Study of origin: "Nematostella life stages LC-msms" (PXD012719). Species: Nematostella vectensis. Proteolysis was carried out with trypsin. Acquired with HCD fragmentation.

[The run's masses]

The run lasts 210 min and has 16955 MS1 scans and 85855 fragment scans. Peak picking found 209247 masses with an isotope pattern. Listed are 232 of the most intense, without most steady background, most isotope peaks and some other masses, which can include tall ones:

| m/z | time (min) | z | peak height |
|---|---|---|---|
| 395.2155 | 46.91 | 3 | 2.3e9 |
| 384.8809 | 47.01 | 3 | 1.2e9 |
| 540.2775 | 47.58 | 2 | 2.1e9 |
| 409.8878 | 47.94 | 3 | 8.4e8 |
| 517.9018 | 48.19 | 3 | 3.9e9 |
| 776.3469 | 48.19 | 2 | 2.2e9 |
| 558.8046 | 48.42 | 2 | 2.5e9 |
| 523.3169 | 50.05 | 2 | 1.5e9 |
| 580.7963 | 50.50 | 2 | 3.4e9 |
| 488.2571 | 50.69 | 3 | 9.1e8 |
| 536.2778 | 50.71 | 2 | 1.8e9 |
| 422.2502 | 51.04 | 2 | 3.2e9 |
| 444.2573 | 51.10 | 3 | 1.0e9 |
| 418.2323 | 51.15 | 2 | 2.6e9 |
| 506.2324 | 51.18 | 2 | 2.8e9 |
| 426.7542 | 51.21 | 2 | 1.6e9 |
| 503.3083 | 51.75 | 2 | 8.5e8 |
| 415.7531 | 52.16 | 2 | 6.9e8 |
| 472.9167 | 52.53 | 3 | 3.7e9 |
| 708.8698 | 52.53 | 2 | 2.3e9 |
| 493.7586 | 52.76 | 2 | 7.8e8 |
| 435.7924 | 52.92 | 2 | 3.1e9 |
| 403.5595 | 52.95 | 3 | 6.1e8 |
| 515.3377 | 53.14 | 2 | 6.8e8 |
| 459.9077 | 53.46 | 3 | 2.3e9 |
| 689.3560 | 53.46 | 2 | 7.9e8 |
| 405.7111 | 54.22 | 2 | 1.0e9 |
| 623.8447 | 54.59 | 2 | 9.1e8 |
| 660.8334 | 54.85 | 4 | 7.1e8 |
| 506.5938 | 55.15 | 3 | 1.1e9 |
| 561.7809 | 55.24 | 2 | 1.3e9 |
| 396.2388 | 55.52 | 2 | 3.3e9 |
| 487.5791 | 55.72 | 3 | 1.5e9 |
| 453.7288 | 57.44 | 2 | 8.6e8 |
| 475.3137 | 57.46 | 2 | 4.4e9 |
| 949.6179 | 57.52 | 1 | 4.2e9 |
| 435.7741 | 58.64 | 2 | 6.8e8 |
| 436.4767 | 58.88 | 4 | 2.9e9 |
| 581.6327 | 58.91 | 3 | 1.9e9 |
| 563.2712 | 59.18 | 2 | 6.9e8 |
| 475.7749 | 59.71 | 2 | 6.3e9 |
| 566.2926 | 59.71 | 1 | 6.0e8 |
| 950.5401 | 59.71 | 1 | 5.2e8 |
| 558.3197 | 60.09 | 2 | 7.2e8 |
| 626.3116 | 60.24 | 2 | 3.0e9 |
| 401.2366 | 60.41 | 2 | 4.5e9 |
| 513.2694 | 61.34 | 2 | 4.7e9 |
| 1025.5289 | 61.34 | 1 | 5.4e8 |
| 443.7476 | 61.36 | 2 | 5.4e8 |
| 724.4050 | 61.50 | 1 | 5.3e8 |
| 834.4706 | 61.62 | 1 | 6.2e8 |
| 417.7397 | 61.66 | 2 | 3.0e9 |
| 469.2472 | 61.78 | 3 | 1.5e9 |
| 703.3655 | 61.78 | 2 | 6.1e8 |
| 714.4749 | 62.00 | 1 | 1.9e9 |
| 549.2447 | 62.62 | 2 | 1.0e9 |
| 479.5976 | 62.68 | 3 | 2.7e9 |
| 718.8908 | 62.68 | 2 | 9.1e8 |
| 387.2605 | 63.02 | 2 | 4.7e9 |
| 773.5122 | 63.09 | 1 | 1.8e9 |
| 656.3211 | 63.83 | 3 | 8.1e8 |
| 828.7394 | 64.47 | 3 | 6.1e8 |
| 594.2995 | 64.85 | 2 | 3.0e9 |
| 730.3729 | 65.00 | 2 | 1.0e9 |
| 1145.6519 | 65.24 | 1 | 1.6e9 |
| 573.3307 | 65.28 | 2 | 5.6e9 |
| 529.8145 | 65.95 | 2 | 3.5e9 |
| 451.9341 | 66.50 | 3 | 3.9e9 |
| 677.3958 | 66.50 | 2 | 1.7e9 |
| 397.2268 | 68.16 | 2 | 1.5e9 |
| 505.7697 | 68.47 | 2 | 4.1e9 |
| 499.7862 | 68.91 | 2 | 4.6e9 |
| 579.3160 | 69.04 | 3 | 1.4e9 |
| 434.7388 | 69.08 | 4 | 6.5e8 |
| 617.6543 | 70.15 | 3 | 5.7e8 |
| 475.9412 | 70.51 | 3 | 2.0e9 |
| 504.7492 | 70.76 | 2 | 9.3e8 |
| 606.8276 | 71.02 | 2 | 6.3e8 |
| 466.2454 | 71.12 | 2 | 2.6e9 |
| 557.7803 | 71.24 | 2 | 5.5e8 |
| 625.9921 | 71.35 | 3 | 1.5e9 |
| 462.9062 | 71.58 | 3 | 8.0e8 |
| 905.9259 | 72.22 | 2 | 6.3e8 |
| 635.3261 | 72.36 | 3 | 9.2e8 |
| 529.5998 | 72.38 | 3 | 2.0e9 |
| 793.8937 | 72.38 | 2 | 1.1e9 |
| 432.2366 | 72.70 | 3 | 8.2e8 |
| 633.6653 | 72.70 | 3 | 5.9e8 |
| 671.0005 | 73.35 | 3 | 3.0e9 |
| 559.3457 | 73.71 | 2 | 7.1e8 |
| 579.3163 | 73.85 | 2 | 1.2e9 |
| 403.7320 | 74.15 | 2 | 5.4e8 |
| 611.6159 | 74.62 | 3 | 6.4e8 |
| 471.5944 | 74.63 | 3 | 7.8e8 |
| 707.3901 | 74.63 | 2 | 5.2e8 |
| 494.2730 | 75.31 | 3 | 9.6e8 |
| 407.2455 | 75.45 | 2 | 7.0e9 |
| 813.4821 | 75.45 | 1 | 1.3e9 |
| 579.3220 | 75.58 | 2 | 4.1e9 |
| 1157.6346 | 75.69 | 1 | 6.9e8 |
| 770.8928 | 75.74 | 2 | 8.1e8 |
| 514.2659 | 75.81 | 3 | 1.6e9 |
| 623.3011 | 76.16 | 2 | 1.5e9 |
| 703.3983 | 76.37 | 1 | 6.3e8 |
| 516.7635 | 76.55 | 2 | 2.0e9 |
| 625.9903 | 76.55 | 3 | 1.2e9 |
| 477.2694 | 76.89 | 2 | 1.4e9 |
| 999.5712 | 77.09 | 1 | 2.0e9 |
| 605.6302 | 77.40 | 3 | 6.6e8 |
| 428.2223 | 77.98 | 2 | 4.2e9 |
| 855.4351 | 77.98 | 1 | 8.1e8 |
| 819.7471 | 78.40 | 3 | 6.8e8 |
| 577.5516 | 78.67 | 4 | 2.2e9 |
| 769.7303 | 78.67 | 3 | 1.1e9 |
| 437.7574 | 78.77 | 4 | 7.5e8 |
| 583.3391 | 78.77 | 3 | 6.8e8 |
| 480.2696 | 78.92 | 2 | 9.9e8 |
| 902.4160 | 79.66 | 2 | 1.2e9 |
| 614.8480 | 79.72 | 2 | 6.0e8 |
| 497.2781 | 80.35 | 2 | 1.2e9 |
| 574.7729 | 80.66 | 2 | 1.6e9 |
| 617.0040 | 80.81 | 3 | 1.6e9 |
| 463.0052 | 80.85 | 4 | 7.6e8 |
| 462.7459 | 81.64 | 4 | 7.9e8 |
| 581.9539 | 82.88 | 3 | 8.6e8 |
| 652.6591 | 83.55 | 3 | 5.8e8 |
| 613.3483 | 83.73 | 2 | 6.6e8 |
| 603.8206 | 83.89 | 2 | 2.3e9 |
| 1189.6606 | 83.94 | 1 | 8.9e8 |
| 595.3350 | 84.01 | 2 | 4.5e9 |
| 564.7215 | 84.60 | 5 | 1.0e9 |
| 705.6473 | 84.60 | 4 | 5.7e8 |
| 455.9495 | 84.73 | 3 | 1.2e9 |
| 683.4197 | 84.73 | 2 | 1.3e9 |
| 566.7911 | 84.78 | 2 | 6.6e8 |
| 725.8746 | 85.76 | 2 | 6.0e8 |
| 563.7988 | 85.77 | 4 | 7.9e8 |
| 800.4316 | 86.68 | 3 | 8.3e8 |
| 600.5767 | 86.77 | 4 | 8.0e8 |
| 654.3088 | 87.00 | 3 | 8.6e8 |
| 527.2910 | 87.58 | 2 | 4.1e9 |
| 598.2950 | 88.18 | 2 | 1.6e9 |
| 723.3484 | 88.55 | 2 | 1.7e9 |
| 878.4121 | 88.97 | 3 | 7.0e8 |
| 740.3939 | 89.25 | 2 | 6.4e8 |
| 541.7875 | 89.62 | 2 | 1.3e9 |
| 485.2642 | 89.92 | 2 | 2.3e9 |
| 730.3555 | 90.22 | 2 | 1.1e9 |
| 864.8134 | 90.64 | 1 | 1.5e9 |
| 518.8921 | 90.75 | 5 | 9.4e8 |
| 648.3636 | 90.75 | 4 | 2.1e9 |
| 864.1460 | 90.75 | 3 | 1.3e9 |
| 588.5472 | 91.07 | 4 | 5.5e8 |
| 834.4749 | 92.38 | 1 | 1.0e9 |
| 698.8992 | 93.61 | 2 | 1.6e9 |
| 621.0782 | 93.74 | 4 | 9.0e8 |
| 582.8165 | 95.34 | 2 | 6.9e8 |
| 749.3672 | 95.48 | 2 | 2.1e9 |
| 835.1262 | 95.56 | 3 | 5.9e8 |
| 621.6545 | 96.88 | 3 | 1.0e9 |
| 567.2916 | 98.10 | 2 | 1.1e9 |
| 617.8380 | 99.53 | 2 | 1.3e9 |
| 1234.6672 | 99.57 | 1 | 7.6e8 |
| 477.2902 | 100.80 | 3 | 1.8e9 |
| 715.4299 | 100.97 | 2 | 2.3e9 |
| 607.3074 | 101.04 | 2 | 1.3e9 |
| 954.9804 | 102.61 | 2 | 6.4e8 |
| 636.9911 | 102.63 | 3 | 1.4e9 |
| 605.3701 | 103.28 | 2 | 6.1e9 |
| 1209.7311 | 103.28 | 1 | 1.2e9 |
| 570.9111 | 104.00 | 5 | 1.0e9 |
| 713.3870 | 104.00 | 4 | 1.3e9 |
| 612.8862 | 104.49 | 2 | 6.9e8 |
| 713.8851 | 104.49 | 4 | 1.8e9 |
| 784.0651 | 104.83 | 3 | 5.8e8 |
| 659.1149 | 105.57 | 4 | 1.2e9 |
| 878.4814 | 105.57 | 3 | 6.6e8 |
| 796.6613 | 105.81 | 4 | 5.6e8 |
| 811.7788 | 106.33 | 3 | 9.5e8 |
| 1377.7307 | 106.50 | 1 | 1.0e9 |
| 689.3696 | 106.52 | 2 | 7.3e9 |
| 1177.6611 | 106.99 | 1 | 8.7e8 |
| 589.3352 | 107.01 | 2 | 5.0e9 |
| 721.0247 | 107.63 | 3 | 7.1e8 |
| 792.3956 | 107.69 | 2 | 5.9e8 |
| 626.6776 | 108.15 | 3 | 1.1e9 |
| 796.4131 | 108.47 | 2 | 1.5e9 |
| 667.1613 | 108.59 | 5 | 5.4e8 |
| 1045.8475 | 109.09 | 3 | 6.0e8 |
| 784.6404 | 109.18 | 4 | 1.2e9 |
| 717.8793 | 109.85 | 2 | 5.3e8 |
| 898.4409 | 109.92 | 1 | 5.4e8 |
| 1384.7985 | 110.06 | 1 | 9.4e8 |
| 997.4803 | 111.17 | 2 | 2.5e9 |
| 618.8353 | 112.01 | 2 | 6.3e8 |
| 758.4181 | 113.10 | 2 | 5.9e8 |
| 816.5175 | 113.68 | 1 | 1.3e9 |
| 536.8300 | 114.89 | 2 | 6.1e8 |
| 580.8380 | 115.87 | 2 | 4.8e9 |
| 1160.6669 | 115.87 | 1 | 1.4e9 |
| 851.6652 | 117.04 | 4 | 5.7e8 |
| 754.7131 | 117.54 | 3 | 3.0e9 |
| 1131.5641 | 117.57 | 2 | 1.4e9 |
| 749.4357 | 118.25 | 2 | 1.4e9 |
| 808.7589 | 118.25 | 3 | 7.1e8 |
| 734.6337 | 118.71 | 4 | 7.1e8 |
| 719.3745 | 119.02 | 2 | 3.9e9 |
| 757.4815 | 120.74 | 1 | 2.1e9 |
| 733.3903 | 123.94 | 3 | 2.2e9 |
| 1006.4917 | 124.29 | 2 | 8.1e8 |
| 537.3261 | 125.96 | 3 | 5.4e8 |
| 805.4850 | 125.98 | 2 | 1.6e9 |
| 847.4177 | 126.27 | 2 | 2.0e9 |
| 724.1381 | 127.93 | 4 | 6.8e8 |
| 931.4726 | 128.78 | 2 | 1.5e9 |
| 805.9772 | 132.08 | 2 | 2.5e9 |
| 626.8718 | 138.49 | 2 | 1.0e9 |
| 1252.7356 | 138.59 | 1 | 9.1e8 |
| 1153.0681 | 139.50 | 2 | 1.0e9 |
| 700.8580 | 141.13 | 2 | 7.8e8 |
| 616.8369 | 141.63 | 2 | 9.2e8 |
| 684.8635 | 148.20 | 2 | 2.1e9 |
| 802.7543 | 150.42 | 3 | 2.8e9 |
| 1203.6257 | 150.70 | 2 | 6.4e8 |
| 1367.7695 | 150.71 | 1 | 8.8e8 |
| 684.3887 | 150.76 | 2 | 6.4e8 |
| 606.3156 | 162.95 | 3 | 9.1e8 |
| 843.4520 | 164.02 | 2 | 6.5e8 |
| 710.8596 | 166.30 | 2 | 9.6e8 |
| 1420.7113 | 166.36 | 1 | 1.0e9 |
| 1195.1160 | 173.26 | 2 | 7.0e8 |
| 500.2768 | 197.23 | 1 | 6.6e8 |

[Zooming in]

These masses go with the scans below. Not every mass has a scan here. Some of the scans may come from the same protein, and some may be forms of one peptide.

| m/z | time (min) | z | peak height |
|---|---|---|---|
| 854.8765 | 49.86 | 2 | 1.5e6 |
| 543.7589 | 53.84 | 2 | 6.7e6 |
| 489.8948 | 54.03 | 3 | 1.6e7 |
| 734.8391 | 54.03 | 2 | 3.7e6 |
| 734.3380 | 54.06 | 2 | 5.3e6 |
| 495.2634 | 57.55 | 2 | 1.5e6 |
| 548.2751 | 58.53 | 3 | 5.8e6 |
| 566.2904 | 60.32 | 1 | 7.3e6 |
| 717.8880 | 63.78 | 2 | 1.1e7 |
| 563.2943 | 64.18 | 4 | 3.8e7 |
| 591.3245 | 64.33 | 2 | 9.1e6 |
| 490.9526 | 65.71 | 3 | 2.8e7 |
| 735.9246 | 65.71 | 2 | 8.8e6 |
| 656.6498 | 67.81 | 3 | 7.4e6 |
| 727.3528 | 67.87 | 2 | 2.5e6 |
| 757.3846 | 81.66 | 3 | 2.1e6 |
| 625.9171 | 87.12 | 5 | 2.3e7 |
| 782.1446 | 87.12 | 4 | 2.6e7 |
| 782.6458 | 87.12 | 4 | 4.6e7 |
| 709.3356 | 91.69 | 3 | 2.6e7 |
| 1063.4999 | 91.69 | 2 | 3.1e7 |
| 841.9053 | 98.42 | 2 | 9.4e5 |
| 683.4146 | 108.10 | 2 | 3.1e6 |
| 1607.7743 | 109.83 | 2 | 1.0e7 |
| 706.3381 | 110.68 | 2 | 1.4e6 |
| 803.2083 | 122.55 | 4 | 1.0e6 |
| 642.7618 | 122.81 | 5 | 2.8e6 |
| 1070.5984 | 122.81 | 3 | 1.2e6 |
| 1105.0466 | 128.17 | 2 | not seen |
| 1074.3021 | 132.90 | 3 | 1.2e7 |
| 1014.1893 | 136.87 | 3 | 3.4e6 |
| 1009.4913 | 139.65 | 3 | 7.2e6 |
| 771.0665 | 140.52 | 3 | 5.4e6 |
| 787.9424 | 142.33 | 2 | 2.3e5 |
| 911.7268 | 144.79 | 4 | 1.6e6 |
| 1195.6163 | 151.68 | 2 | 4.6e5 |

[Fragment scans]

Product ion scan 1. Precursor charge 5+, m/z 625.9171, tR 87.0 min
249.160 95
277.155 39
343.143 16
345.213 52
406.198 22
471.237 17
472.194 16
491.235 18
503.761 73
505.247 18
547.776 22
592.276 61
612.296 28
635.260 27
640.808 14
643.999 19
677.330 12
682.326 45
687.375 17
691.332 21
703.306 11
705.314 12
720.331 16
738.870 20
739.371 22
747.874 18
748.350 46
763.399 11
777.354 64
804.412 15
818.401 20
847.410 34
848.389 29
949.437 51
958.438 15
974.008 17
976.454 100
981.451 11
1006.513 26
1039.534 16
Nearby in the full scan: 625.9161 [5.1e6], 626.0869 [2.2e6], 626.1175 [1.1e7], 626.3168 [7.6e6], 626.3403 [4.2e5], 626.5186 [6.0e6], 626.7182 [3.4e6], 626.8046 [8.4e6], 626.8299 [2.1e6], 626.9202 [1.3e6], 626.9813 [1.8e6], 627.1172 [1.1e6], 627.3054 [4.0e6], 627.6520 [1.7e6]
Peak assignments: 249.160 int. IY-CO; 777.354 y7; 592.276 y5; 345.213 y3; 949.437 y9; 682.326 b12-H2O^2+; 277.155 int. IY; 848.389 y8; 612.296 b10^2+; 547.776 b9^2+; 739.371 b13-H2O^2+ 13C; 406.198 int. YLE; 691.332 b12^2+; 738.870 b13-H2O^2+; 818.401 b7; 505.247 y4; 747.874 b13^2+; 491.235 b8^2+; 974.008 b17^2+; 471.237 int. KPNM; 343.143 int. PNM; 720.331 y6; 1039.534 b18^2+; 804.412 b14^2+; 640.808 b11^2+; 705.314 b6; 703.306 y6-NH3; 981.451 b8
Top candidate: ALMDHHIYLEGTLLKPNMVTAGQSC[Carbamidomethyl]PTK, 99%

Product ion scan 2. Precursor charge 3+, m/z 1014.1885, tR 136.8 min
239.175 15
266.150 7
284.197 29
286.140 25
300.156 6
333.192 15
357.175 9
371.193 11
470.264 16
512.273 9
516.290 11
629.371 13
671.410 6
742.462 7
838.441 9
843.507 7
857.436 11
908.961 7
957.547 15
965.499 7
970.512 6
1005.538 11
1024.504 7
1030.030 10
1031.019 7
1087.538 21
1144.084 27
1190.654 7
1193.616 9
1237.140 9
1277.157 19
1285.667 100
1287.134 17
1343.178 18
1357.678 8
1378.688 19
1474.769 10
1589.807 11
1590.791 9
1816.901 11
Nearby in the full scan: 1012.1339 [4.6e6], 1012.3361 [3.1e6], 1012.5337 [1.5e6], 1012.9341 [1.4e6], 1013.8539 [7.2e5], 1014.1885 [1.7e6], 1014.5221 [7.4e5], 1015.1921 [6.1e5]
Peak assignments: 284.197 b3; 286.140 int. VAD; 1277.157 y22-H2O^2+; 470.264 b5; 957.547 y8; 629.371 y5; 516.290 y4; 1589.807 y13; 1474.769 y12; 357.175 int. AVAD; 843.507 y7; 742.462 y6
Top candidate: LAVADPS[Formyl]VLDELSLDEEMKNTLLNNIR, 20% / LAVADPSVLDELS[Formyl]LDEEMKNTLLNNIR, 20% / another sequence or form, 60%
Positional isomers that this scan does not fully resolve.

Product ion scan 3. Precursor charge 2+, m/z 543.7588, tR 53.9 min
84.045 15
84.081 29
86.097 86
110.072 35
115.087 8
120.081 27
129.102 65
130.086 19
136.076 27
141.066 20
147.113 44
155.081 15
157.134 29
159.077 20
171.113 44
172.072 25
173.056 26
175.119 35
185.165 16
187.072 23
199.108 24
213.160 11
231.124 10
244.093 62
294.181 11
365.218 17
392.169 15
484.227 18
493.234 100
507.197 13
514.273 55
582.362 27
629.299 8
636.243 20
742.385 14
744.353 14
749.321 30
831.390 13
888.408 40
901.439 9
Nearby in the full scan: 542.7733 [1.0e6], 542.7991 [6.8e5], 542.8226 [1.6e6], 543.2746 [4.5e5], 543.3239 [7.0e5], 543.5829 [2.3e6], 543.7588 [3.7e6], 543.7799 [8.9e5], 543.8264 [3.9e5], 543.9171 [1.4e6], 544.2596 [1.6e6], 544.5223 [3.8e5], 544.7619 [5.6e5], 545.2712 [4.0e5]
Peak assignments: 493.234 y9^2+; 129.102 y1-H2O; 147.113 y1; 171.113 a2; 888.408 y8; 84.081 K-NH3 immonium; 136.076 Y immonium; 120.081 F immonium; 199.108 b2; 130.086 y1-NH3; 484.227 y9-H2O^2+; 365.218 y3; 84.045 E-H2O immonium; 744.353 y6; 831.390 y7; 294.181 y2
Top candidate: TPGSSYEAFK, 99%

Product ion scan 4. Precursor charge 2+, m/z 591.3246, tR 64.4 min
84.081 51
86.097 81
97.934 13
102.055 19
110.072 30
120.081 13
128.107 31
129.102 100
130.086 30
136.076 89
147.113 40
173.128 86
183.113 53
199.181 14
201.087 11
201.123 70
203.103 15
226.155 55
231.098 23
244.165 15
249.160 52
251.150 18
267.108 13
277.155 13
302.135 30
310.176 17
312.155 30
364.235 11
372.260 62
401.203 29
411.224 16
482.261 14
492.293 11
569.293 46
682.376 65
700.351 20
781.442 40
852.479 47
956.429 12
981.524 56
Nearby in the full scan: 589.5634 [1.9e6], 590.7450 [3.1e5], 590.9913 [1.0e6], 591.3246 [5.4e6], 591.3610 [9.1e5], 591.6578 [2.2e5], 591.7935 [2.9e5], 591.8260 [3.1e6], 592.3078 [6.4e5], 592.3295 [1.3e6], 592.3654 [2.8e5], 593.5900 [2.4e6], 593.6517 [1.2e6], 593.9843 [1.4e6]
Peak assignments: 129.102 y1-H2O; 136.076 Y immonium; 173.128 a2; 86.097 L/I immonium; 201.123 b2; 682.376 y6; 981.524 y9; 183.113 b2-H2O; 84.081 K-NH3 immonium; 852.479 y8; 569.293 y5; 781.442 y7; 147.113 y1; 130.086 y1-NH3; 312.155 b3-H2O; 302.135 int. TEA; 401.203 b4; 231.098 int. TE; 102.055 E immonium; 310.176 y2; 411.224 y3; 203.103 int. TE-CO; 482.261 y4; 201.087 int. EA
Top candidate: VTEAVLSATYK, 99%

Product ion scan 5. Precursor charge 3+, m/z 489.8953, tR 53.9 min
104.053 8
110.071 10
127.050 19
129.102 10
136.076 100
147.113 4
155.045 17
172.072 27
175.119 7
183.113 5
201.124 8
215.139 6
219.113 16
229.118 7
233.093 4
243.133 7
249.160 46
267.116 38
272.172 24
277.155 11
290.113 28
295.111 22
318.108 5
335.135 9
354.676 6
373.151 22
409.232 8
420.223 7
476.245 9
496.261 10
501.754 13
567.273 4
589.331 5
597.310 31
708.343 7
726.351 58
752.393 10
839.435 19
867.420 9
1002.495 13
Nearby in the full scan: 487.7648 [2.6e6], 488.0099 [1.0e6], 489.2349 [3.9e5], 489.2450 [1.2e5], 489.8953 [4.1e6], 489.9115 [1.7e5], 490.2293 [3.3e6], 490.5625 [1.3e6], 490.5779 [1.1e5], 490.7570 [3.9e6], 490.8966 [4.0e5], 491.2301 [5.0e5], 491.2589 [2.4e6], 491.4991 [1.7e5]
Peak assignments: 136.076 Y immonium; 726.351 y6; 249.160 int. YI-CO; 267.116 int. YM-CO; 597.310 y5; 172.072 b2; 272.172 y2; 295.111 int. YM; 839.435 y7; 155.045 b2-NH3; 501.754 y8^2+; 1002.495 y8; 277.155 int. YI; 496.261 y4; 110.071 H immonium; 335.135 b3; 409.232 y3; 104.053 M immonium; 420.223 y7^2+; 708.343 y6-H2O; 175.119 y1; 243.133 int. IE; 354.676 y6-H2O^2+; 215.139 int. IE-CO; 318.108 b3-NH3; 567.273 y9^2+
Top candidate: GNYMYIETSHPR, 99%

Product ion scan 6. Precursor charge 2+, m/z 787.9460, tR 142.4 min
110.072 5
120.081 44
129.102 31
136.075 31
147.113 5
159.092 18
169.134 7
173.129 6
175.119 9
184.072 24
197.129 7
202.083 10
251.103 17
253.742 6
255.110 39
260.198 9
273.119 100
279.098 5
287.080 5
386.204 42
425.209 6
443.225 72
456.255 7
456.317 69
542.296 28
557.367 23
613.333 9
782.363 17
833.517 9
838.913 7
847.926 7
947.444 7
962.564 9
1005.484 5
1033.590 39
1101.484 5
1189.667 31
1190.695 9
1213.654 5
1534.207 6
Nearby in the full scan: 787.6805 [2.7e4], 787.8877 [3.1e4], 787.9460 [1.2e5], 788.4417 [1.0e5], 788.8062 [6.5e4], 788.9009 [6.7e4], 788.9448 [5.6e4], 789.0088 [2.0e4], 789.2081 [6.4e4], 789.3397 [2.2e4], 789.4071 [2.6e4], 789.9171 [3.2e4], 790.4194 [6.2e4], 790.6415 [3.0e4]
Peak assignments: 273.119 b3; 443.225 b5; 456.317 y4; 386.204 b4; 1033.590 y9; 255.110 b3-H2O; 136.075 Y immonium; 129.102 y1-H2O; 542.296 b6; 184.072 b2-H2O; 557.367 y5; 202.083 b2; 613.333 b7; 260.198 y2; 833.517 y7; 962.564 y8; 169.134 int. PV-CO; 197.129 int. PV; 425.209 b5-H2O; 147.113 y1
Top candidate: [Carbamyl]-GTALGVAEYLTPVLK, 90%

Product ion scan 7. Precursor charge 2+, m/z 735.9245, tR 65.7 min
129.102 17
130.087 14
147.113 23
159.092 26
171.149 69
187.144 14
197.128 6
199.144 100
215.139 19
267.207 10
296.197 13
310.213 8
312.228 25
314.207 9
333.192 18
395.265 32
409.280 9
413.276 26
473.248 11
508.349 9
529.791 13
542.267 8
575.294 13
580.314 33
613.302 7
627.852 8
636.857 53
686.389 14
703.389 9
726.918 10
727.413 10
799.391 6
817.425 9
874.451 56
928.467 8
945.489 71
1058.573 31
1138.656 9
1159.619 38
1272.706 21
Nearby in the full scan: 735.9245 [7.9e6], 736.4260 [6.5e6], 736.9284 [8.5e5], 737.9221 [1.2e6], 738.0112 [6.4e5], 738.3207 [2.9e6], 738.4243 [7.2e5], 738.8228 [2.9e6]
Peak assignments: 199.144 b2; 945.489 y9; 171.149 a2; 874.451 y8; 636.857 y12^2+; 1159.619 y11; 580.314 y11^2+; 395.265 b4-H2O; 1058.573 y10; 413.276 b4; 159.092 W immonium; 312.228 b3; 147.113 y1; 1272.706 y12; 215.139 int. LT; 333.192 y2; 129.102 y1-H2O; 130.087 y1-NH3; 187.144 int. LT-CO; 686.389 y13^2+; 575.294 y5; 529.791 y10^2+; 296.197 int. VLT-H2O; 473.248 y9^2+; 727.413 p-NH3^2+; 726.918 p-H2O^2+; 817.425 y7; 1138.656 b12; 703.389 y6; 314.207 int. VLT; 508.349 b5-H2O; 928.467 y9-NH3; 627.852 y12-H2O^2+; 197.128 int. LT-H2O
Top candidate: VVLTLAGNKGNAWK, 99%

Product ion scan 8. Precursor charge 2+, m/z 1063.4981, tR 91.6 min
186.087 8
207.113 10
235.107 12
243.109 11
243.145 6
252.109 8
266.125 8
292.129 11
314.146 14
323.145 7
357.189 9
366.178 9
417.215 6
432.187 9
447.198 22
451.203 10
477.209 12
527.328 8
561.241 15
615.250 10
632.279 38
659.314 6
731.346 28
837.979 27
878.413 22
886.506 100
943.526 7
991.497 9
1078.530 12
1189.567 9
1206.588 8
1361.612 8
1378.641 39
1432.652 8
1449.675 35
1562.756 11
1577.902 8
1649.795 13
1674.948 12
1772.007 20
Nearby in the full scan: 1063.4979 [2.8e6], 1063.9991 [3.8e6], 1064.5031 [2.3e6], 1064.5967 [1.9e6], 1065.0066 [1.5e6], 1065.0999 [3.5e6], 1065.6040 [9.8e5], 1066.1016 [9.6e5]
Peak assignments: 1378.641 y12; 632.279 y5; 1449.675 y13; 731.346 y6; 878.413 y7; 447.198 y3; 561.241 y4; 314.146 int. AGGQ; 1649.795 y15; 235.107 b2; 1078.530 y9; 477.209 b5; 243.109 int. GGQ; 1562.756 y14; 292.129 b3; 207.113 a2; 451.203 int. ANHQ; 615.250 y5-NH3; 991.497 y8; 1189.567 y10-NH3; 1361.612 y12-NH3; 1432.652 y13-NH3; 1206.588 y10; 252.109 int. NH; 266.125 int. HQ; 186.087 int. GQ; 323.145 int. ANH; 659.314 b7-H2O
Top candidate: YAGGQSLAGDQSLFVANHQY, 99%

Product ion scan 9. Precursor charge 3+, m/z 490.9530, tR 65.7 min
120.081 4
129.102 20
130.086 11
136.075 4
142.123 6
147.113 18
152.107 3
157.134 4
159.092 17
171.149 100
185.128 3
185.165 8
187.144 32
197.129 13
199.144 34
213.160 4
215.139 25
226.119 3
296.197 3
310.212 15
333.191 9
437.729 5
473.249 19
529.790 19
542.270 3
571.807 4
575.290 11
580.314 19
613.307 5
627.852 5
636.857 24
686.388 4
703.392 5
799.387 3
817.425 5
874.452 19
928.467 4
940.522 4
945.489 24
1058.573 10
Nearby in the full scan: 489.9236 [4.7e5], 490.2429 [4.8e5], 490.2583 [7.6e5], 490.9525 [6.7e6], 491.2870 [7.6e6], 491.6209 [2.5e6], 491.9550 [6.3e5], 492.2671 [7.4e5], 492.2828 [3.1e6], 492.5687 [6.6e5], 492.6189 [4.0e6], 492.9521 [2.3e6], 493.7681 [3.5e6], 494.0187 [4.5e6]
Same neutral mass as scan 7, at another charge and at about the same time. Shared peaks include that scan's y8, y9, y9^2+, y10, y10^2+, y11^2+, y12^2+ and y13^2+.
Peak assignments: 171.149 a2; 199.144 b2; 187.144 int. LT-CO; 215.139 int. LT; 636.857 y12^2+; 945.489 y9; 129.102 y1-H2O; 529.790 y10^2+; 580.314 y11^2+; 473.249 y9^2+; 874.452 y8; 147.113 y1; 159.092 W immonium; 197.129 int. LT-H2O; 575.290 y5; 130.086 y1-NH3; 1058.573 y10; 333.191 y2; 185.165 int. VL-CO; 437.729 y8^2+; 627.852 y12-H2O^2+; 817.425 y7; 703.392 y6; 213.160 int. VL; 686.388 y13^2+; 157.134 int. LA-CO; 928.467 y9-NH3; 185.128 int. LA
Top candidate: VVLTLAGNKGNAWK, 99%

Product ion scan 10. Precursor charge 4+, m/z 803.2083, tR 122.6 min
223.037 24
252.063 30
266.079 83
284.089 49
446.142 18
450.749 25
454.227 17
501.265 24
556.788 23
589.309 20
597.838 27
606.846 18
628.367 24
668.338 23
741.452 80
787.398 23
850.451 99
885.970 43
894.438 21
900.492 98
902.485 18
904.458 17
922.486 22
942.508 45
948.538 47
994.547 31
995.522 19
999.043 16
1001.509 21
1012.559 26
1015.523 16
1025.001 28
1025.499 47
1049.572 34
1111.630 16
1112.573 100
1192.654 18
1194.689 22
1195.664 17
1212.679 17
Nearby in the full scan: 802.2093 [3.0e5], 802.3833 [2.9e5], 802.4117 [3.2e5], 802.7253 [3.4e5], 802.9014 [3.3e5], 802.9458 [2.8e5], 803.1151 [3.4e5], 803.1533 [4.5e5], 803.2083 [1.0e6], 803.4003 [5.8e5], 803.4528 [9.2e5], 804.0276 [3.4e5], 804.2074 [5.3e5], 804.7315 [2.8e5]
Peak assignments: 850.451 y14^2+; 741.452 b7; 948.538 y8; 942.508 y16^2+; 885.970 y15^2+; 1049.572 y18^2+; 994.547 b10-H2O; 597.838 b12-H2O^2+; 1012.559 b10; 628.367 b6; 1194.689 b12-H2O; 995.522 b10-NH3; 606.846 b12^2+; 1192.654 y10; 1212.679 b12; 1195.664 b12-NH3; 999.043 y17^2+; 1111.630 b11
Top candidate: KGELSILPSSVTLLAPC[Carbamidomethyl]LHMLPHLHFGLK at M+1, 90%

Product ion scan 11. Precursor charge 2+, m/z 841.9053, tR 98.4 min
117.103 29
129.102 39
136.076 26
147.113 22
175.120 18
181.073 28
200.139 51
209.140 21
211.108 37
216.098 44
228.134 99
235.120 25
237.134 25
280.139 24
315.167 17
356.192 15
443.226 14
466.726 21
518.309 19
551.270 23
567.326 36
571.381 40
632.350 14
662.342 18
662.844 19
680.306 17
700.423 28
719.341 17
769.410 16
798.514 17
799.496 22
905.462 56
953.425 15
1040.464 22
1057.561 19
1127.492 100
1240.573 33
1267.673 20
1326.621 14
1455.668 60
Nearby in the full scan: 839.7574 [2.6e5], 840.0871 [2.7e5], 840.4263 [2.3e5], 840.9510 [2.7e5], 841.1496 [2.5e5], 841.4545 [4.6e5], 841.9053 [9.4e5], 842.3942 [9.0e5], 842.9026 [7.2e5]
Peak assignments: 1127.492 y9; 228.134 b2; 1455.668 y12; 200.139 a2; 216.098 int. QS; 129.102 y1-H2O; 211.108 b2-NH3; 1240.573 y10; 551.270 y4; 1040.464 y8; 147.113 y1; 719.341 y12-H2O^2+; 680.306 y5; 315.167 b3; 953.425 y7; 443.226 b4
Top candidate: VQSQISSC[Carbamidomethyl]IEC[Carbamidomethyl]LMK, 90%

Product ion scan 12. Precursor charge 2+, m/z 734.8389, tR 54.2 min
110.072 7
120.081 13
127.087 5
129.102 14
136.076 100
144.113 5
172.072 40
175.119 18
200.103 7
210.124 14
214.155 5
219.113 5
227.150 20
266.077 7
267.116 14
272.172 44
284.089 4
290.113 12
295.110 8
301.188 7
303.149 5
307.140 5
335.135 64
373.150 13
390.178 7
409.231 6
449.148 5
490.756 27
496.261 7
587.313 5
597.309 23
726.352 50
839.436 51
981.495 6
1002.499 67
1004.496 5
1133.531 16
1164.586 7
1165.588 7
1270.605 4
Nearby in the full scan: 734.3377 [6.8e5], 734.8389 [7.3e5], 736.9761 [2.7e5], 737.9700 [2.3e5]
Peak assignments: 136.076 Y immonium; 1002.499 y8; 335.135 b3; 839.436 y7; 726.352 y6; 272.172 y2; 172.072 b2; 597.309 y5; 175.119 y1; 1133.531 y9; 267.116 int. YM-CO; 295.110 int. YM; 496.261 y4; 110.072 H immonium; 409.231 y3; 449.148 b4-NH3; 307.140 a3
Top candidate: GNYMYIETSHPR at M+1, 99%

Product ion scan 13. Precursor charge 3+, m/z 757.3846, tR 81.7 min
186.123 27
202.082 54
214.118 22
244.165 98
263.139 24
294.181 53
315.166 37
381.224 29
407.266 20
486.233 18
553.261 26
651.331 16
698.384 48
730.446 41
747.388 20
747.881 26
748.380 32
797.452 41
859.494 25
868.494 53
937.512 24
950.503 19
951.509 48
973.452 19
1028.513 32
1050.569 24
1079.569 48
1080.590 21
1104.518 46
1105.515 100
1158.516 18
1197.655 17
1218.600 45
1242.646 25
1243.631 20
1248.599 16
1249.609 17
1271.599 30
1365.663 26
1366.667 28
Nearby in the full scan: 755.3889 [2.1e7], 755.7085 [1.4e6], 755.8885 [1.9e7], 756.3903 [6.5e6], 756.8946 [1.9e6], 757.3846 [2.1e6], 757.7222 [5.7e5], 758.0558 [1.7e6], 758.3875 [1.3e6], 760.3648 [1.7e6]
Peak assignments: 868.494 b8; 1079.569 y10; 698.384 b6; 730.446 y7; 797.452 b7; 1028.513 b9; 1242.646 y11; 859.494 y8; 1249.609 b11 13C; 1248.599 b11
Top candidate: IRADIEVAC[Carbamidomethyl]YGYEGIDAVKK, 90%

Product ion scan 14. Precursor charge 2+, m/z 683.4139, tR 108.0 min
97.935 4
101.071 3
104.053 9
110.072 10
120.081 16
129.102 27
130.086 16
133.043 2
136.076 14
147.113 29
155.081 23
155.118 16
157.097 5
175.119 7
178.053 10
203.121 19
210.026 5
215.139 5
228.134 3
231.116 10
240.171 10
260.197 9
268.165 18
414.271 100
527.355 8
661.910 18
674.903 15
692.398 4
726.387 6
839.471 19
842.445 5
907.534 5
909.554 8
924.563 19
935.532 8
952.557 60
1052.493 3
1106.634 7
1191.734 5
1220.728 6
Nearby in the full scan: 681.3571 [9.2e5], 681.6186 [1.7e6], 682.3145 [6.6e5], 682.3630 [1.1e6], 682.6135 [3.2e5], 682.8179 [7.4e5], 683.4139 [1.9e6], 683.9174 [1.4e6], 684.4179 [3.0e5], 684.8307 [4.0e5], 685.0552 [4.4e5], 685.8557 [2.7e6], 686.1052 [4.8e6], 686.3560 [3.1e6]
Peak assignments: 414.271 y4; 952.557 b8; 147.113 y1; 129.102 a1; 155.081 int. PG; 839.471 b7; 924.563 a8; 268.165 int. IPG; 130.086 y1-NH3; 674.903 p-NH3^2+; 260.197 y2; 935.532 b8-NH3; 527.355 y5; 1106.634 b10; 726.387 b6; 157.097 b1; 101.071 Q immonium
Top candidate: [Carbamyl]-LLRDQGIIPGIK, 85% / another sequence or form, 15%

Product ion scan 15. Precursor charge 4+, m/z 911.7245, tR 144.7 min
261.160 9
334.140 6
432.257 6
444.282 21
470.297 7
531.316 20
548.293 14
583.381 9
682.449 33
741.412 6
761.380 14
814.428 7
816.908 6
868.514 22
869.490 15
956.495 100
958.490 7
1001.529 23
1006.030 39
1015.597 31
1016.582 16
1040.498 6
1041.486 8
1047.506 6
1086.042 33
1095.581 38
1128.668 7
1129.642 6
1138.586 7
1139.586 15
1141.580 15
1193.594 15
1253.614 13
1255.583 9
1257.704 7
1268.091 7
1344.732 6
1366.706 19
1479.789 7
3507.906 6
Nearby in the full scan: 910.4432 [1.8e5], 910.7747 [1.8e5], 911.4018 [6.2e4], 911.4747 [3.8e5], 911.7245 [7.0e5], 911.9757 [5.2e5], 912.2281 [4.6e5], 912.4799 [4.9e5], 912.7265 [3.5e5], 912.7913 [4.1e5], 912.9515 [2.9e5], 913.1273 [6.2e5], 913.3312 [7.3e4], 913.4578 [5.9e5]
Peak assignments: 956.495 y17^2+; 1006.030 y18^2+; 1086.042 y19^2+; 682.449 b6; 1015.597 b9; 1001.529 y9; 868.514 b8; 444.282 y4; 531.316 y5; 1366.706 y12; 1193.594 y21^2+; 1139.586 y30^3+; 1141.580 y20-NH3^2+; 1253.614 y11; 261.160 int. FL; 583.381 b5; 1257.704 b11; 470.297 b4; 1138.586 y10; 958.490 b17^2+; 1128.668 b10; 1479.789 y13; 816.908 b14^2+; 1344.732 b12; 334.140 int. GEF
Top candidate: LLDKLVGEFLESQC[Carbamidomethyl]VSPTFIIDHPEIMSPLSK at M+1, 99%

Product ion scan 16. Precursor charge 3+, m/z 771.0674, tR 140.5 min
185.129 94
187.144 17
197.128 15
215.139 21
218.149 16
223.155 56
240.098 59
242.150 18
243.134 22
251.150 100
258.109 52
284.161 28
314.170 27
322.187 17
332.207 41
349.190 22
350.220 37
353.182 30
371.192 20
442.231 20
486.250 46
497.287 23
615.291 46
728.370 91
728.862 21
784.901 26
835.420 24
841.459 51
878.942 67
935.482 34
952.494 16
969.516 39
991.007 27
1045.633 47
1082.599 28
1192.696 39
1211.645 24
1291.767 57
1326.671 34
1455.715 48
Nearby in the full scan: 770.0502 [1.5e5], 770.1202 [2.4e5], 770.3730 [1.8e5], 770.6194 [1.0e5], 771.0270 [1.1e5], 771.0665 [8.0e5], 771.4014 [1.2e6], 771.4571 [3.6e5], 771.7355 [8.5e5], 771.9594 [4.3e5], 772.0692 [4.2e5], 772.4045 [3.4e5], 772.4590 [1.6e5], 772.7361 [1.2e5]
Peak assignments: 185.129 b2; 728.370 y6; 878.942 y15^2+; 240.098 int. EQ-H2O; 258.109 int. EQ; 841.459 y7; 1455.715 y12; 615.291 y5; 486.250 y4; 969.516 y8; 935.482 y16^2+; 1326.671 y11; 353.182 int. LEQ-H2O; 1082.599 y9; 991.007 y17-NH3^2+; 314.170 b3; 784.901 y13^2+; 835.420 y14^2+; 1211.645 y10; 349.190 y3; 243.134 int. LE; 215.139 int. TI; 371.192 int. LEQ; 442.231 b4; 242.150 int. QL; 187.144 int. TI-CO; 218.149 y2; 952.494 y8-NH3; 197.128 int. TI-H2O
Top candidate: ALEQLSTIEDELQILEHMAK, 99%

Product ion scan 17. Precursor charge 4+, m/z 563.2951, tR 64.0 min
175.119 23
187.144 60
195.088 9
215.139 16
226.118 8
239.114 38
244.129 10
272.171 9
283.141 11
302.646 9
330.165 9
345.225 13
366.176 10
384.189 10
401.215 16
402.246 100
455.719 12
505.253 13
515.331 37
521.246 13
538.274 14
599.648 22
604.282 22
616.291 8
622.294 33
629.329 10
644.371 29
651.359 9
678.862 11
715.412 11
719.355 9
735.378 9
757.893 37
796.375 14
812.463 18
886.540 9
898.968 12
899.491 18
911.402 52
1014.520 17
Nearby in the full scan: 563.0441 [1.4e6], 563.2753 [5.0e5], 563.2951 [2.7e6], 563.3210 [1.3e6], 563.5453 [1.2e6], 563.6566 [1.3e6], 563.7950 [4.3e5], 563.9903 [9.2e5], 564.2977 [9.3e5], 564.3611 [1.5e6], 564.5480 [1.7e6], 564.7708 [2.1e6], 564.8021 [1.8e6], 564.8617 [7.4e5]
Peak assignments: no ion series assigned
Top candidate: unidentified

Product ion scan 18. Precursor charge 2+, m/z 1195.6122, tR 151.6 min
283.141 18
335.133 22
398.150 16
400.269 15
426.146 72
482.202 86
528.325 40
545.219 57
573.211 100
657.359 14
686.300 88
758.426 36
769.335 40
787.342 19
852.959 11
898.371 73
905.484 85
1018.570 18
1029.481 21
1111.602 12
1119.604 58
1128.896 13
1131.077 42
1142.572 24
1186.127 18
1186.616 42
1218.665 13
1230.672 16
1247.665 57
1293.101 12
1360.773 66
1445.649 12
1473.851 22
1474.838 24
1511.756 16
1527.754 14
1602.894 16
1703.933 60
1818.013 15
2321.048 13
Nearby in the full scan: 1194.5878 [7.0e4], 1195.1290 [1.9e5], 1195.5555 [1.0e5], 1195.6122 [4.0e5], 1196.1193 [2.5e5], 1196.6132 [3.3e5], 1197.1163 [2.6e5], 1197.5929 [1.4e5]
Peak assignments: no ion series assigned
Top candidate: no peptide assigned

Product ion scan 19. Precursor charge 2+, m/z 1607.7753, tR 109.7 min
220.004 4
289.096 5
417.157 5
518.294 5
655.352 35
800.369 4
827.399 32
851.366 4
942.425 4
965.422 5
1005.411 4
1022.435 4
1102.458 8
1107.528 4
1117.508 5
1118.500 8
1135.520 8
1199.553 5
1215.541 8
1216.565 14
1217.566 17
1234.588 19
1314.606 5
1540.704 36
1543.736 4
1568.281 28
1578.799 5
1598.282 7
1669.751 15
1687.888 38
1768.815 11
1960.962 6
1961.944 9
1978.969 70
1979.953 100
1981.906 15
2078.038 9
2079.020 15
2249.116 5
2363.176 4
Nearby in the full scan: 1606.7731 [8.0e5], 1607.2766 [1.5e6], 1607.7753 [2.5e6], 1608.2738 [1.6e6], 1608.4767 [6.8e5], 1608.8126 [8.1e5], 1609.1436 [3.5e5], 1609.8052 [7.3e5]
Peak assignments: 1978.969 y17; 1540.704 y13; 655.352 y5; 827.399 y7; 1234.588 b11; 1217.566 b11-NH3; 1669.751 y14; 1768.815 y15; 2078.038 y18; 1215.541 y10; 1118.500 b10-NH3; 1135.520 b10; 1102.458 y9; 518.294 y4; 1117.508 b10-H2O; 1314.606 y11; 417.157 int. C[Carbamidomethyl]QQ; 965.422 b8; 289.096 int. C[Carbamidomethyl]Q; 851.366 b7; 1022.435 b9; 1005.411 b9-NH3; 1107.528 a10; 942.425 y8
Top candidate: YASIC[Carbamidomethyl]QQNGLVPIVEPEVLC[Carbamidomethyl]DGDHTLER at M+2, 99%

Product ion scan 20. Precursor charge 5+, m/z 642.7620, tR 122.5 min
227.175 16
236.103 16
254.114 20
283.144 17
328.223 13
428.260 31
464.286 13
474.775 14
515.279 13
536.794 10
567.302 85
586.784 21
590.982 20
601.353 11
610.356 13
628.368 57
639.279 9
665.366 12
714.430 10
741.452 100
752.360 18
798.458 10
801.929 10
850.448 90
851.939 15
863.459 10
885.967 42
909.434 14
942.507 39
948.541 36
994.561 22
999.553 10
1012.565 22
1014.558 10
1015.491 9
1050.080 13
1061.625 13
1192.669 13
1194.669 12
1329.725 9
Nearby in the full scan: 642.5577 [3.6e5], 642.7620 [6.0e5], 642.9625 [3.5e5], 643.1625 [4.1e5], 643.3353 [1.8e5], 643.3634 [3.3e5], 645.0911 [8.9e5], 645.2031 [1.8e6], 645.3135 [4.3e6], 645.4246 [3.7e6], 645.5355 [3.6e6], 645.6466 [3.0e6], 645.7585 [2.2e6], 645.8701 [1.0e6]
Peak assignments: 741.452 b7; 850.448 y14^2+; 567.302 y14^3+; 628.368 b6; 885.967 y15^2+; 942.507 y16^2+; 948.541 y8; 1012.565 b10; 994.561 b10-H2O; 590.982 y15^3+; 752.360 int. PC[Carbamidomethyl]LHML; 227.175 int. IL; 474.775 y8^2+; 464.286 y4; 515.279 b5; 328.223 int. TLL; 610.356 b6-H2O; 1192.669 y10; 1061.625 y9; 665.366 y11^2+; 1194.669 b12-H2O; 801.929 y13^2+; 714.430 y6; 1329.725 y11; 639.279 int. PC[Carbamidomethyl]LHM
Top candidate: KGELSILPSSVTLLAPC[Carbamidomethyl]LHMLPHLHFGLK at M+1, 99%

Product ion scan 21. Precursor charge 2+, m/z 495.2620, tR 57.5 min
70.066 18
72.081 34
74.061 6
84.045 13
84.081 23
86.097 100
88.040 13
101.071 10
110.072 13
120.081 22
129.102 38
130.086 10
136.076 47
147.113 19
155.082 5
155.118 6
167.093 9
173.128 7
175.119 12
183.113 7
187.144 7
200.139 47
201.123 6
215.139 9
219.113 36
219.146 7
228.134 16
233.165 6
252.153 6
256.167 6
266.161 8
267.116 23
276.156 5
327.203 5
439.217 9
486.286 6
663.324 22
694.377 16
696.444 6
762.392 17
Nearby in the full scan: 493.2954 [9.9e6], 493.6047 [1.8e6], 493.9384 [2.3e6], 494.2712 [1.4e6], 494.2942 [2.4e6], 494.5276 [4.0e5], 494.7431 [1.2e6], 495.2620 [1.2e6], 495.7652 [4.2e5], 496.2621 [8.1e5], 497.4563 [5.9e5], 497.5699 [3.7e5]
Peak assignments: 86.097 L/I immonium; 200.139 a2; 72.081 V immonium; 663.324 y5; 762.392 y6; 228.134 b2; 84.045 Q-NH3 immonium; 175.119 y1; 101.071 Q immonium; 327.203 b3
Top candidate: NLVSLC[Carbamidomethyl]QR, 90%

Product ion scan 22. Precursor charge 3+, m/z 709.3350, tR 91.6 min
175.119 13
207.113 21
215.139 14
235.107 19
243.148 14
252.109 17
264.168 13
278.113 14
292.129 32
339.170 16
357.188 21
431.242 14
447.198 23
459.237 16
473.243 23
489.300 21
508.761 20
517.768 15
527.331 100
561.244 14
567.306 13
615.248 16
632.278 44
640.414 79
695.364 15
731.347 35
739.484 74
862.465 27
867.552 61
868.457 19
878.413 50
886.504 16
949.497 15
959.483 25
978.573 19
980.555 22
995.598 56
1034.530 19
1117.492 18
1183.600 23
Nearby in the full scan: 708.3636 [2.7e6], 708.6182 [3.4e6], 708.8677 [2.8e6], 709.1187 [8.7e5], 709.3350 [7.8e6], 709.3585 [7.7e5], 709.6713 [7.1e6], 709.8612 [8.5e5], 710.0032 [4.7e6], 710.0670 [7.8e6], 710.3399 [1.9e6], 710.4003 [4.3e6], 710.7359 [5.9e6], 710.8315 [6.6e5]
The same neutral mass as scan 8, at another charge and at about the same time. Recurring here: that scan's b2, b3, y3, y4, y5, y6 and y7.
Peak assignments: 878.413 y7; 632.278 y5; 731.347 y6; 292.129 b3; 447.198 y3; 207.113 a2; 235.107 b2; 1117.492 b12-H2O; 615.248 y5-NH3; 561.244 y4
Top candidate: YAGGQSLAGDQSLFVANHQY, 90%
Another precursor seems to contribute: NKNPPPDVTAVQQVLPAIAR [z=3] - 175.119 y1; 357.188 b3; 527.331 y5; 640.414 y6; 739.484 y7; 995.598 y9; 1034.530 b10

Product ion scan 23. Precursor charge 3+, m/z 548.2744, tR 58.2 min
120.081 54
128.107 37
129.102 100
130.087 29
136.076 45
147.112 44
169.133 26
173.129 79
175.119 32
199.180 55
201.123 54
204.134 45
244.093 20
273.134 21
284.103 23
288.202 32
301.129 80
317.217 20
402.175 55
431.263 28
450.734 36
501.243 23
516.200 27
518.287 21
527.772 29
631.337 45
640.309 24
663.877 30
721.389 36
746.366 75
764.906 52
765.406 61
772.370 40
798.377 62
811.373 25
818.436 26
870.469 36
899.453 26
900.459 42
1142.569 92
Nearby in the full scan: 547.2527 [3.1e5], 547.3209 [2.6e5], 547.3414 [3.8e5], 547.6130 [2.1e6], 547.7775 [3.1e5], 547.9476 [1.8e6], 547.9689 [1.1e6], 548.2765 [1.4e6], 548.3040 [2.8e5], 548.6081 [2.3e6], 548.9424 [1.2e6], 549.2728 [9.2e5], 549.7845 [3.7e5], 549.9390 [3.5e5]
Peak assignments: no ion series assigned
Top candidate: unknown

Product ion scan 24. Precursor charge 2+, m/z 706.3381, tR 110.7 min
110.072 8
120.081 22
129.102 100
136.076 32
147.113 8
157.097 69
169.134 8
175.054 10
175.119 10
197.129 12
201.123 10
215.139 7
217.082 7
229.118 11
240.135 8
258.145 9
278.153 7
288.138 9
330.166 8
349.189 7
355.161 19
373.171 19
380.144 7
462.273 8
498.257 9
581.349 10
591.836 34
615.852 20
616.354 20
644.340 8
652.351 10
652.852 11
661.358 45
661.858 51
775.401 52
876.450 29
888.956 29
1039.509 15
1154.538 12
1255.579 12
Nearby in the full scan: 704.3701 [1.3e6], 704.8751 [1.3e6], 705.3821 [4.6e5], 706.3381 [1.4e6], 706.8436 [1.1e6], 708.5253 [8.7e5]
Peak assignments: 129.102 a1; 157.097 b1; 775.401 y7; 136.076 Y immonium; 876.450 y8; 355.161 b3-H2O; 373.171 b3; 1039.509 y9; 1154.538 y10; 1255.579 y11; 258.145 b2; 498.257 int. PSELA; 147.113 y1; 240.135 b2-H2O; 462.273 y4; 330.166 int. SEL; 349.189 y3; 380.144 int. TDY; 217.082 int. TD; 278.153 y2
Top candidate: [Carbamyl]-ITDYTPSELAMK, 85% / another sequence or form, 15%

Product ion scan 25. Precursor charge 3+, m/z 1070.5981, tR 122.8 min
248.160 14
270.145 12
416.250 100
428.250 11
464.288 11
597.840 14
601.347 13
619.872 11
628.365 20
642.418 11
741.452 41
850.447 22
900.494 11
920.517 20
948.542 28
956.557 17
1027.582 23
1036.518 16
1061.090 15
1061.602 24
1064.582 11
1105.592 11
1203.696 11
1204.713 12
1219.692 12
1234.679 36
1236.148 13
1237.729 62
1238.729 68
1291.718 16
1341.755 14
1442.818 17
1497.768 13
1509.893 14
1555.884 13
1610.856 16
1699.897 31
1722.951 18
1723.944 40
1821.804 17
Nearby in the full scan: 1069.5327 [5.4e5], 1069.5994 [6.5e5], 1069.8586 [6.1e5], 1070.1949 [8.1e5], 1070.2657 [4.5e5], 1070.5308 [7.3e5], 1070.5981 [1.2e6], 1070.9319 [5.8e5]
Peak assignments: 741.452 b7; 1234.679 y22^2+; 1699.897 y14; 948.542 y8; 850.447 y14^2+; 628.365 b6; 1442.818 y12; 597.840 b12-H2O^2+; 1509.893 b15; 601.347 y5; 1064.582 p-NH3^3+; 428.250 b4; 464.288 y4
Top candidate: KGELSILPSSVTLLAPC[Carbamidomethyl]LHMLPHLHFGLK at M+1, 90%

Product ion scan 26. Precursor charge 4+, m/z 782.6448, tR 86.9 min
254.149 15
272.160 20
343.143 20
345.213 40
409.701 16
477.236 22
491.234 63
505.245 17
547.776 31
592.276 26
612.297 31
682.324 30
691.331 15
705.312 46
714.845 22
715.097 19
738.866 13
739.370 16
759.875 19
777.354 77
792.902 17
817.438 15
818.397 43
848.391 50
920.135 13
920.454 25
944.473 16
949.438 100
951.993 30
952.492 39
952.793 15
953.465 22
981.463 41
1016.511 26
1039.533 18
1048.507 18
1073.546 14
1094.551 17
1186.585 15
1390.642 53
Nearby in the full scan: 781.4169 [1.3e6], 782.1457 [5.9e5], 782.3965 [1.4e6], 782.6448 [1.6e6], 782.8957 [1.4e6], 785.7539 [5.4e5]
Peak assignments: 949.438 y9; 777.354 y7; 491.234 b8^2+; 1390.642 y13; 848.391 y8; 705.312 b6; 818.397 b7; 981.463 b8; 345.213 y3; 952.492 y18^2+ 13C; 547.776 b9^2+; 612.297 b10^2+; 682.324 b12-H2O^2+; 951.993 y18^2+; 592.276 y5; 1016.511 y19^2+; 953.465 a8; 272.160 int. GTL; 343.143 int. PNM; 759.875 y14^2+; 1048.507 y10; 1039.533 b18^2+; 1094.551 b9; 505.245 y4; 739.370 b13-H2O^2+ 13C; 409.701 b7^2+; 254.149 int. GTL-H2O; 691.331 b12^2+; 738.866 b13-H2O^2+
Top candidate: ALMDHHIYLEGTLLKPNMVTAGQSC[Carbamidomethyl]PTK at M+2, 99%

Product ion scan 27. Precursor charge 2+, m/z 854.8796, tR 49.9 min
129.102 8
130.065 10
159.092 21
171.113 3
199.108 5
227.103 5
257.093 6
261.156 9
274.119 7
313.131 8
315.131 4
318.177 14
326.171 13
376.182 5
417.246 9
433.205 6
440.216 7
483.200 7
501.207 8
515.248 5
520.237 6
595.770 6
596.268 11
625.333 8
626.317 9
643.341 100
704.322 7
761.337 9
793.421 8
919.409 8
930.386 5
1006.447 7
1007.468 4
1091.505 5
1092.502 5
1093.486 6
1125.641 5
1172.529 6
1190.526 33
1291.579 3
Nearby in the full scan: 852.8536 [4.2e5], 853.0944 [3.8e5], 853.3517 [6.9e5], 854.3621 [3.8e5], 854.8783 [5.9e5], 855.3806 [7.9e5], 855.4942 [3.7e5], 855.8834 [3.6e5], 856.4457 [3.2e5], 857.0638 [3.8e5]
Peak assignments: 1190.526 y14; 159.092 W immonium; 261.156 y3; 761.337 y9; 919.409 y11; 501.207 b5-H2O; 313.131 b3-H2O; 129.102 y1-H2O; 274.119 b2; 1006.447 y12; 704.322 y8; 433.205 y5; 595.770 y14^2+; 1172.529 y14-H2O; 1093.486 y13; 520.237 y6; 930.386 b10-H2O; 376.182 y4; 1291.579 y15
Top candidate: WSGSTPSSGTGPSSGN[Deamidated]GGK, 90%

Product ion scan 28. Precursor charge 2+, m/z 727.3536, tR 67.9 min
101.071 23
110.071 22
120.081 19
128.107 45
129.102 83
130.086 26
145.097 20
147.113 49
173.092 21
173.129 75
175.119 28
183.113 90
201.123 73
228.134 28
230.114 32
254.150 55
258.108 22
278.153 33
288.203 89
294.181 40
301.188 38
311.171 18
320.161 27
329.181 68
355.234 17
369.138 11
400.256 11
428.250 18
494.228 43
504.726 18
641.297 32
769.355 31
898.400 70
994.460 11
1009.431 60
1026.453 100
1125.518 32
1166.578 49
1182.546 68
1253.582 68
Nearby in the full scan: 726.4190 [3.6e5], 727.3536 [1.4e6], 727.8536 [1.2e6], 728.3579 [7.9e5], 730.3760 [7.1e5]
Peak assignments: 1026.453 y8; 183.113 b2-H2O; 129.102 y1-H2O; 173.129 a2; 201.123 b2; 898.400 y7; 1182.546 y10; 329.181 b4; 1253.582 y11; 1009.431 y8-NH3; 254.150 b3-H2O; 147.113 y1; 494.228 y4; 301.188 a4; 278.153 y2; 1125.518 y9; 641.297 y5; 230.114 int. TAG; 769.355 y6; 228.134 int. VQ; 130.086 y1-NH3; 101.071 Q immonium; 258.108 int. QE; 173.092 int. TA; 145.097 int. TA-CO; 120.081 F immonium; 504.726 y8-H2O^2+; 311.171 b4-H2O; 428.250 b5; 400.256 a5
Top candidate: VTAGVQEQFSEMK, 99%

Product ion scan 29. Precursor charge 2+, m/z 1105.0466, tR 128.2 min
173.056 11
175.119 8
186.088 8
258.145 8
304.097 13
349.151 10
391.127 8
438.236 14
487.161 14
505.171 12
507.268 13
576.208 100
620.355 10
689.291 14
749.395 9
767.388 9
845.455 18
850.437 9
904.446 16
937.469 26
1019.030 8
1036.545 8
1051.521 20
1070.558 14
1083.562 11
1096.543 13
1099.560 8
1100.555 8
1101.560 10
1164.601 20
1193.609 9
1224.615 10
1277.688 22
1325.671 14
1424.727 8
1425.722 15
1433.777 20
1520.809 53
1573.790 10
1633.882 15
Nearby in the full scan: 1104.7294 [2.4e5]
Peak assignments: 576.208 b5; 1520.809 y13; 1277.688 y10; 1051.521 y8; 1433.777 y12; 1164.601 y9; 904.446 y7; 1633.882 y14; 487.161 b4-H2O; 438.236 y3; 689.291 b6; 1096.543 p-NH3^2+; 304.097 b2; 505.171 b4; 173.056 b1; 767.388 y6; 391.127 b3; 1019.030 y18^2+; 258.145 y2-NH3; 186.088 int. NA
Top candidate: [Carbamyl]-EMSNAISGVILFHETVYQK, 90%

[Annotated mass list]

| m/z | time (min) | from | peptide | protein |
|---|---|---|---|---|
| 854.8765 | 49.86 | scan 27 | WSGSTPSSGTGPSSGN[Deamidated]GGK | MAM domain-containing protein (A7S5N4) |
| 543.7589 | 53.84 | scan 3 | TPGSSYEAFK | Eukaryotic translation initiation factor 2 subunit 1 (A7S534) |
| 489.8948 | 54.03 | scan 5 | GNYMYIETSHPR | MAM domain-containing protein (A7S5N4) |
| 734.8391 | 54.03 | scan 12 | GNYMYIETSHPR at M+1 | MAM domain-containing protein (A7S5N4) |
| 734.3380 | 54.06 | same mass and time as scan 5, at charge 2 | GNYMYIETSHPR | MAM domain-containing protein (A7S5N4) |
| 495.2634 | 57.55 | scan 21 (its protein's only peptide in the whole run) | NLVSLC[Carbamidomethyl]QR | Uncharacterized protein (A7RND9) (rests on one peptide) |
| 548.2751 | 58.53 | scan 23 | unassigned | - |
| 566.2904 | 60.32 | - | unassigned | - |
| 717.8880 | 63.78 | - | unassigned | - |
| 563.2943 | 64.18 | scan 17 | unassigned | - |
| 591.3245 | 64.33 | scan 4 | VTEAVLSATYK | Fructose-bisphosphate aldolase (A7SF13) |
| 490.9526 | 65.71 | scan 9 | VVLTLAGNKGNAWK | MAM domain-containing protein (A7S5N4) |
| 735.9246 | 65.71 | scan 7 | VVLTLAGNKGNAWK | MAM domain-containing protein (A7S5N4) |
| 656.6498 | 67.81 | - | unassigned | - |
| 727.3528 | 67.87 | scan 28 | VTAGVQEQFSEMK | Ubiquitin-like-conjugating enzyme ATG3 (A7RTE4) |
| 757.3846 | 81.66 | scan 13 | IRADIEVAC[Carbamidomethyl]YGYEGIDAVKK | Eukaryotic translation initiation factor 2 subunit 1 (A7S534) |
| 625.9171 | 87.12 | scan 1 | ALMDHHIYLEGTLLKPNMVTAGQSC[Carbamidomethyl]PTK | Fructose-bisphosphate aldolase (A7SF13) |
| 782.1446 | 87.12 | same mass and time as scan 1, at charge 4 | ALMDHHIYLEGTLLKPNMVTAGQSC[Carbamidomethyl]PTK | Fructose-bisphosphate aldolase (A7SF13) |
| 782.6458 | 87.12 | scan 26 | ALMDHHIYLEGTLLKPNMVTAGQSC[Carbamidomethyl]PTK at M+2 | Fructose-bisphosphate aldolase (A7SF13) |
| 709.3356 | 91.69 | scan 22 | YAGGQSLAGDQSLFVANHQY | Fructose-bisphosphate aldolase (A7SF13) |
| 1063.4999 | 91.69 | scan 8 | YAGGQSLAGDQSLFVANHQY | Fructose-bisphosphate aldolase (A7SF13) |
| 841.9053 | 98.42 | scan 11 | VQSQISSC[Carbamidomethyl]IEC[Carbamidomethyl]LMK | Immunoglobulin-binding protein 1 (A7RHJ2) |
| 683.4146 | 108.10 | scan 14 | [Carbamyl]-LLRDQGIIPGIK | Fructose-bisphosphate aldolase (A7SF13) |
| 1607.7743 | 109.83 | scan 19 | YASIC[Carbamidomethyl]QQNGLVPIVEPEVLC[Carbamidomethyl]DGDHTLER at M+2 | Fructose-bisphosphate aldolase (A7SF13) |
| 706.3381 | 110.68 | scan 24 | [Carbamyl]-ITDYTPSELAMK | Fructose-bisphosphate aldolase (A7SF13) |
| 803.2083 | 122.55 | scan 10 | KGELSILPSSVTLLAPC[Carbamidomethyl]LHMLPHLHFGLK at M+1 | Lysine--tRNA ligase (A7RR97) |
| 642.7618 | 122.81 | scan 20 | KGELSILPSSVTLLAPC[Carbamidomethyl]LHMLPHLHFGLK at M+1 | Lysine--tRNA ligase (A7RR97) |
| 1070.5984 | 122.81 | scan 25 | KGELSILPSSVTLLAPC[Carbamidomethyl]LHMLPHLHFGLK at M+1 | Lysine--tRNA ligase (A7RR97) |
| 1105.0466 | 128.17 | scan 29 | [Carbamyl]-EMSNAISGVILFHETVYQK | Fructose-bisphosphate aldolase (A7SF13) |
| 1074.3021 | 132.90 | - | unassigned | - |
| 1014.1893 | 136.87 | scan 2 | LAVADPS[Formyl]VLDELSLDEEMKNTLLNNIR (only a guess) | Eukaryotic translation initiation factor 2 subunit 1 (A7S534), if the peptide is right |
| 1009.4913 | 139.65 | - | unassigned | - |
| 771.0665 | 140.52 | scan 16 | ALEQLSTIEDELQILEHMAK | Immunoglobulin-binding protein 1 (A7RHJ2) |
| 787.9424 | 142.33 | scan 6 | [Carbamyl]-GTALGVAEYLTPVLK | Ubiquitin-like-conjugating enzyme ATG3 (A7RTE4) |
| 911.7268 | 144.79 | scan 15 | LLDKLVGEFLESQC[Carbamidomethyl]VSPTFIIDHPEIMSPLSK at M+1 | Lysine--tRNA ligase (A7RR97) |
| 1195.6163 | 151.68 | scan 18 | unassigned | - |

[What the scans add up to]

- Scans 1, 4, 8, 14, 19, 22, 24, 26 and 29: 7 peptides of Fructose-bisphosphate aldolase (NEMVEDRAFT_v1g244812, A7SF13). These scans cover residues 66-84, 94-105, 152-163, 172-199, 203-241 and 341-360 of its 360 residues.
- Scans 3 and 13: 2 peptides of Eukaryotic translation initiation factor 2 subunit 1 (NEMVEDRAFT_v1g185797, A7S534). These scans cover residues 142-151 and 188-207 of its 313 residues. Scan 2 may belong here too.
- Scans 5, 7, 9, 12 and 27: 3 peptides of MAM domain-containing protein (NEMVEDRAFT_v1g207188, A7S5N4). These scans cover residues 112-142 and 185-198 of its 245 residues.
- Scans 6 and 28: 2 peptides of Ubiquitin-like-conjugating enzyme ATG3 (NEMVEDRAFT_v1g92892, A7RTE4). These scans cover residues 10-24 and 120-132 of its 328 residues.
- Scans 10, 15, 20 and 25: 2 peptides of Lysine--tRNA ligase (NEMVEDRAFT_v1g228574, A7RR97). These scans cover residues 165-193 and 419-450 of its 569 residues.
- Scans 11 and 16: 2 peptides of Immunoglobulin-binding protein 1 (NEMVEDRAFT_v1g238312, A7RHJ2). These scans cover residues 38-51 and 199-218 of its 336 residues.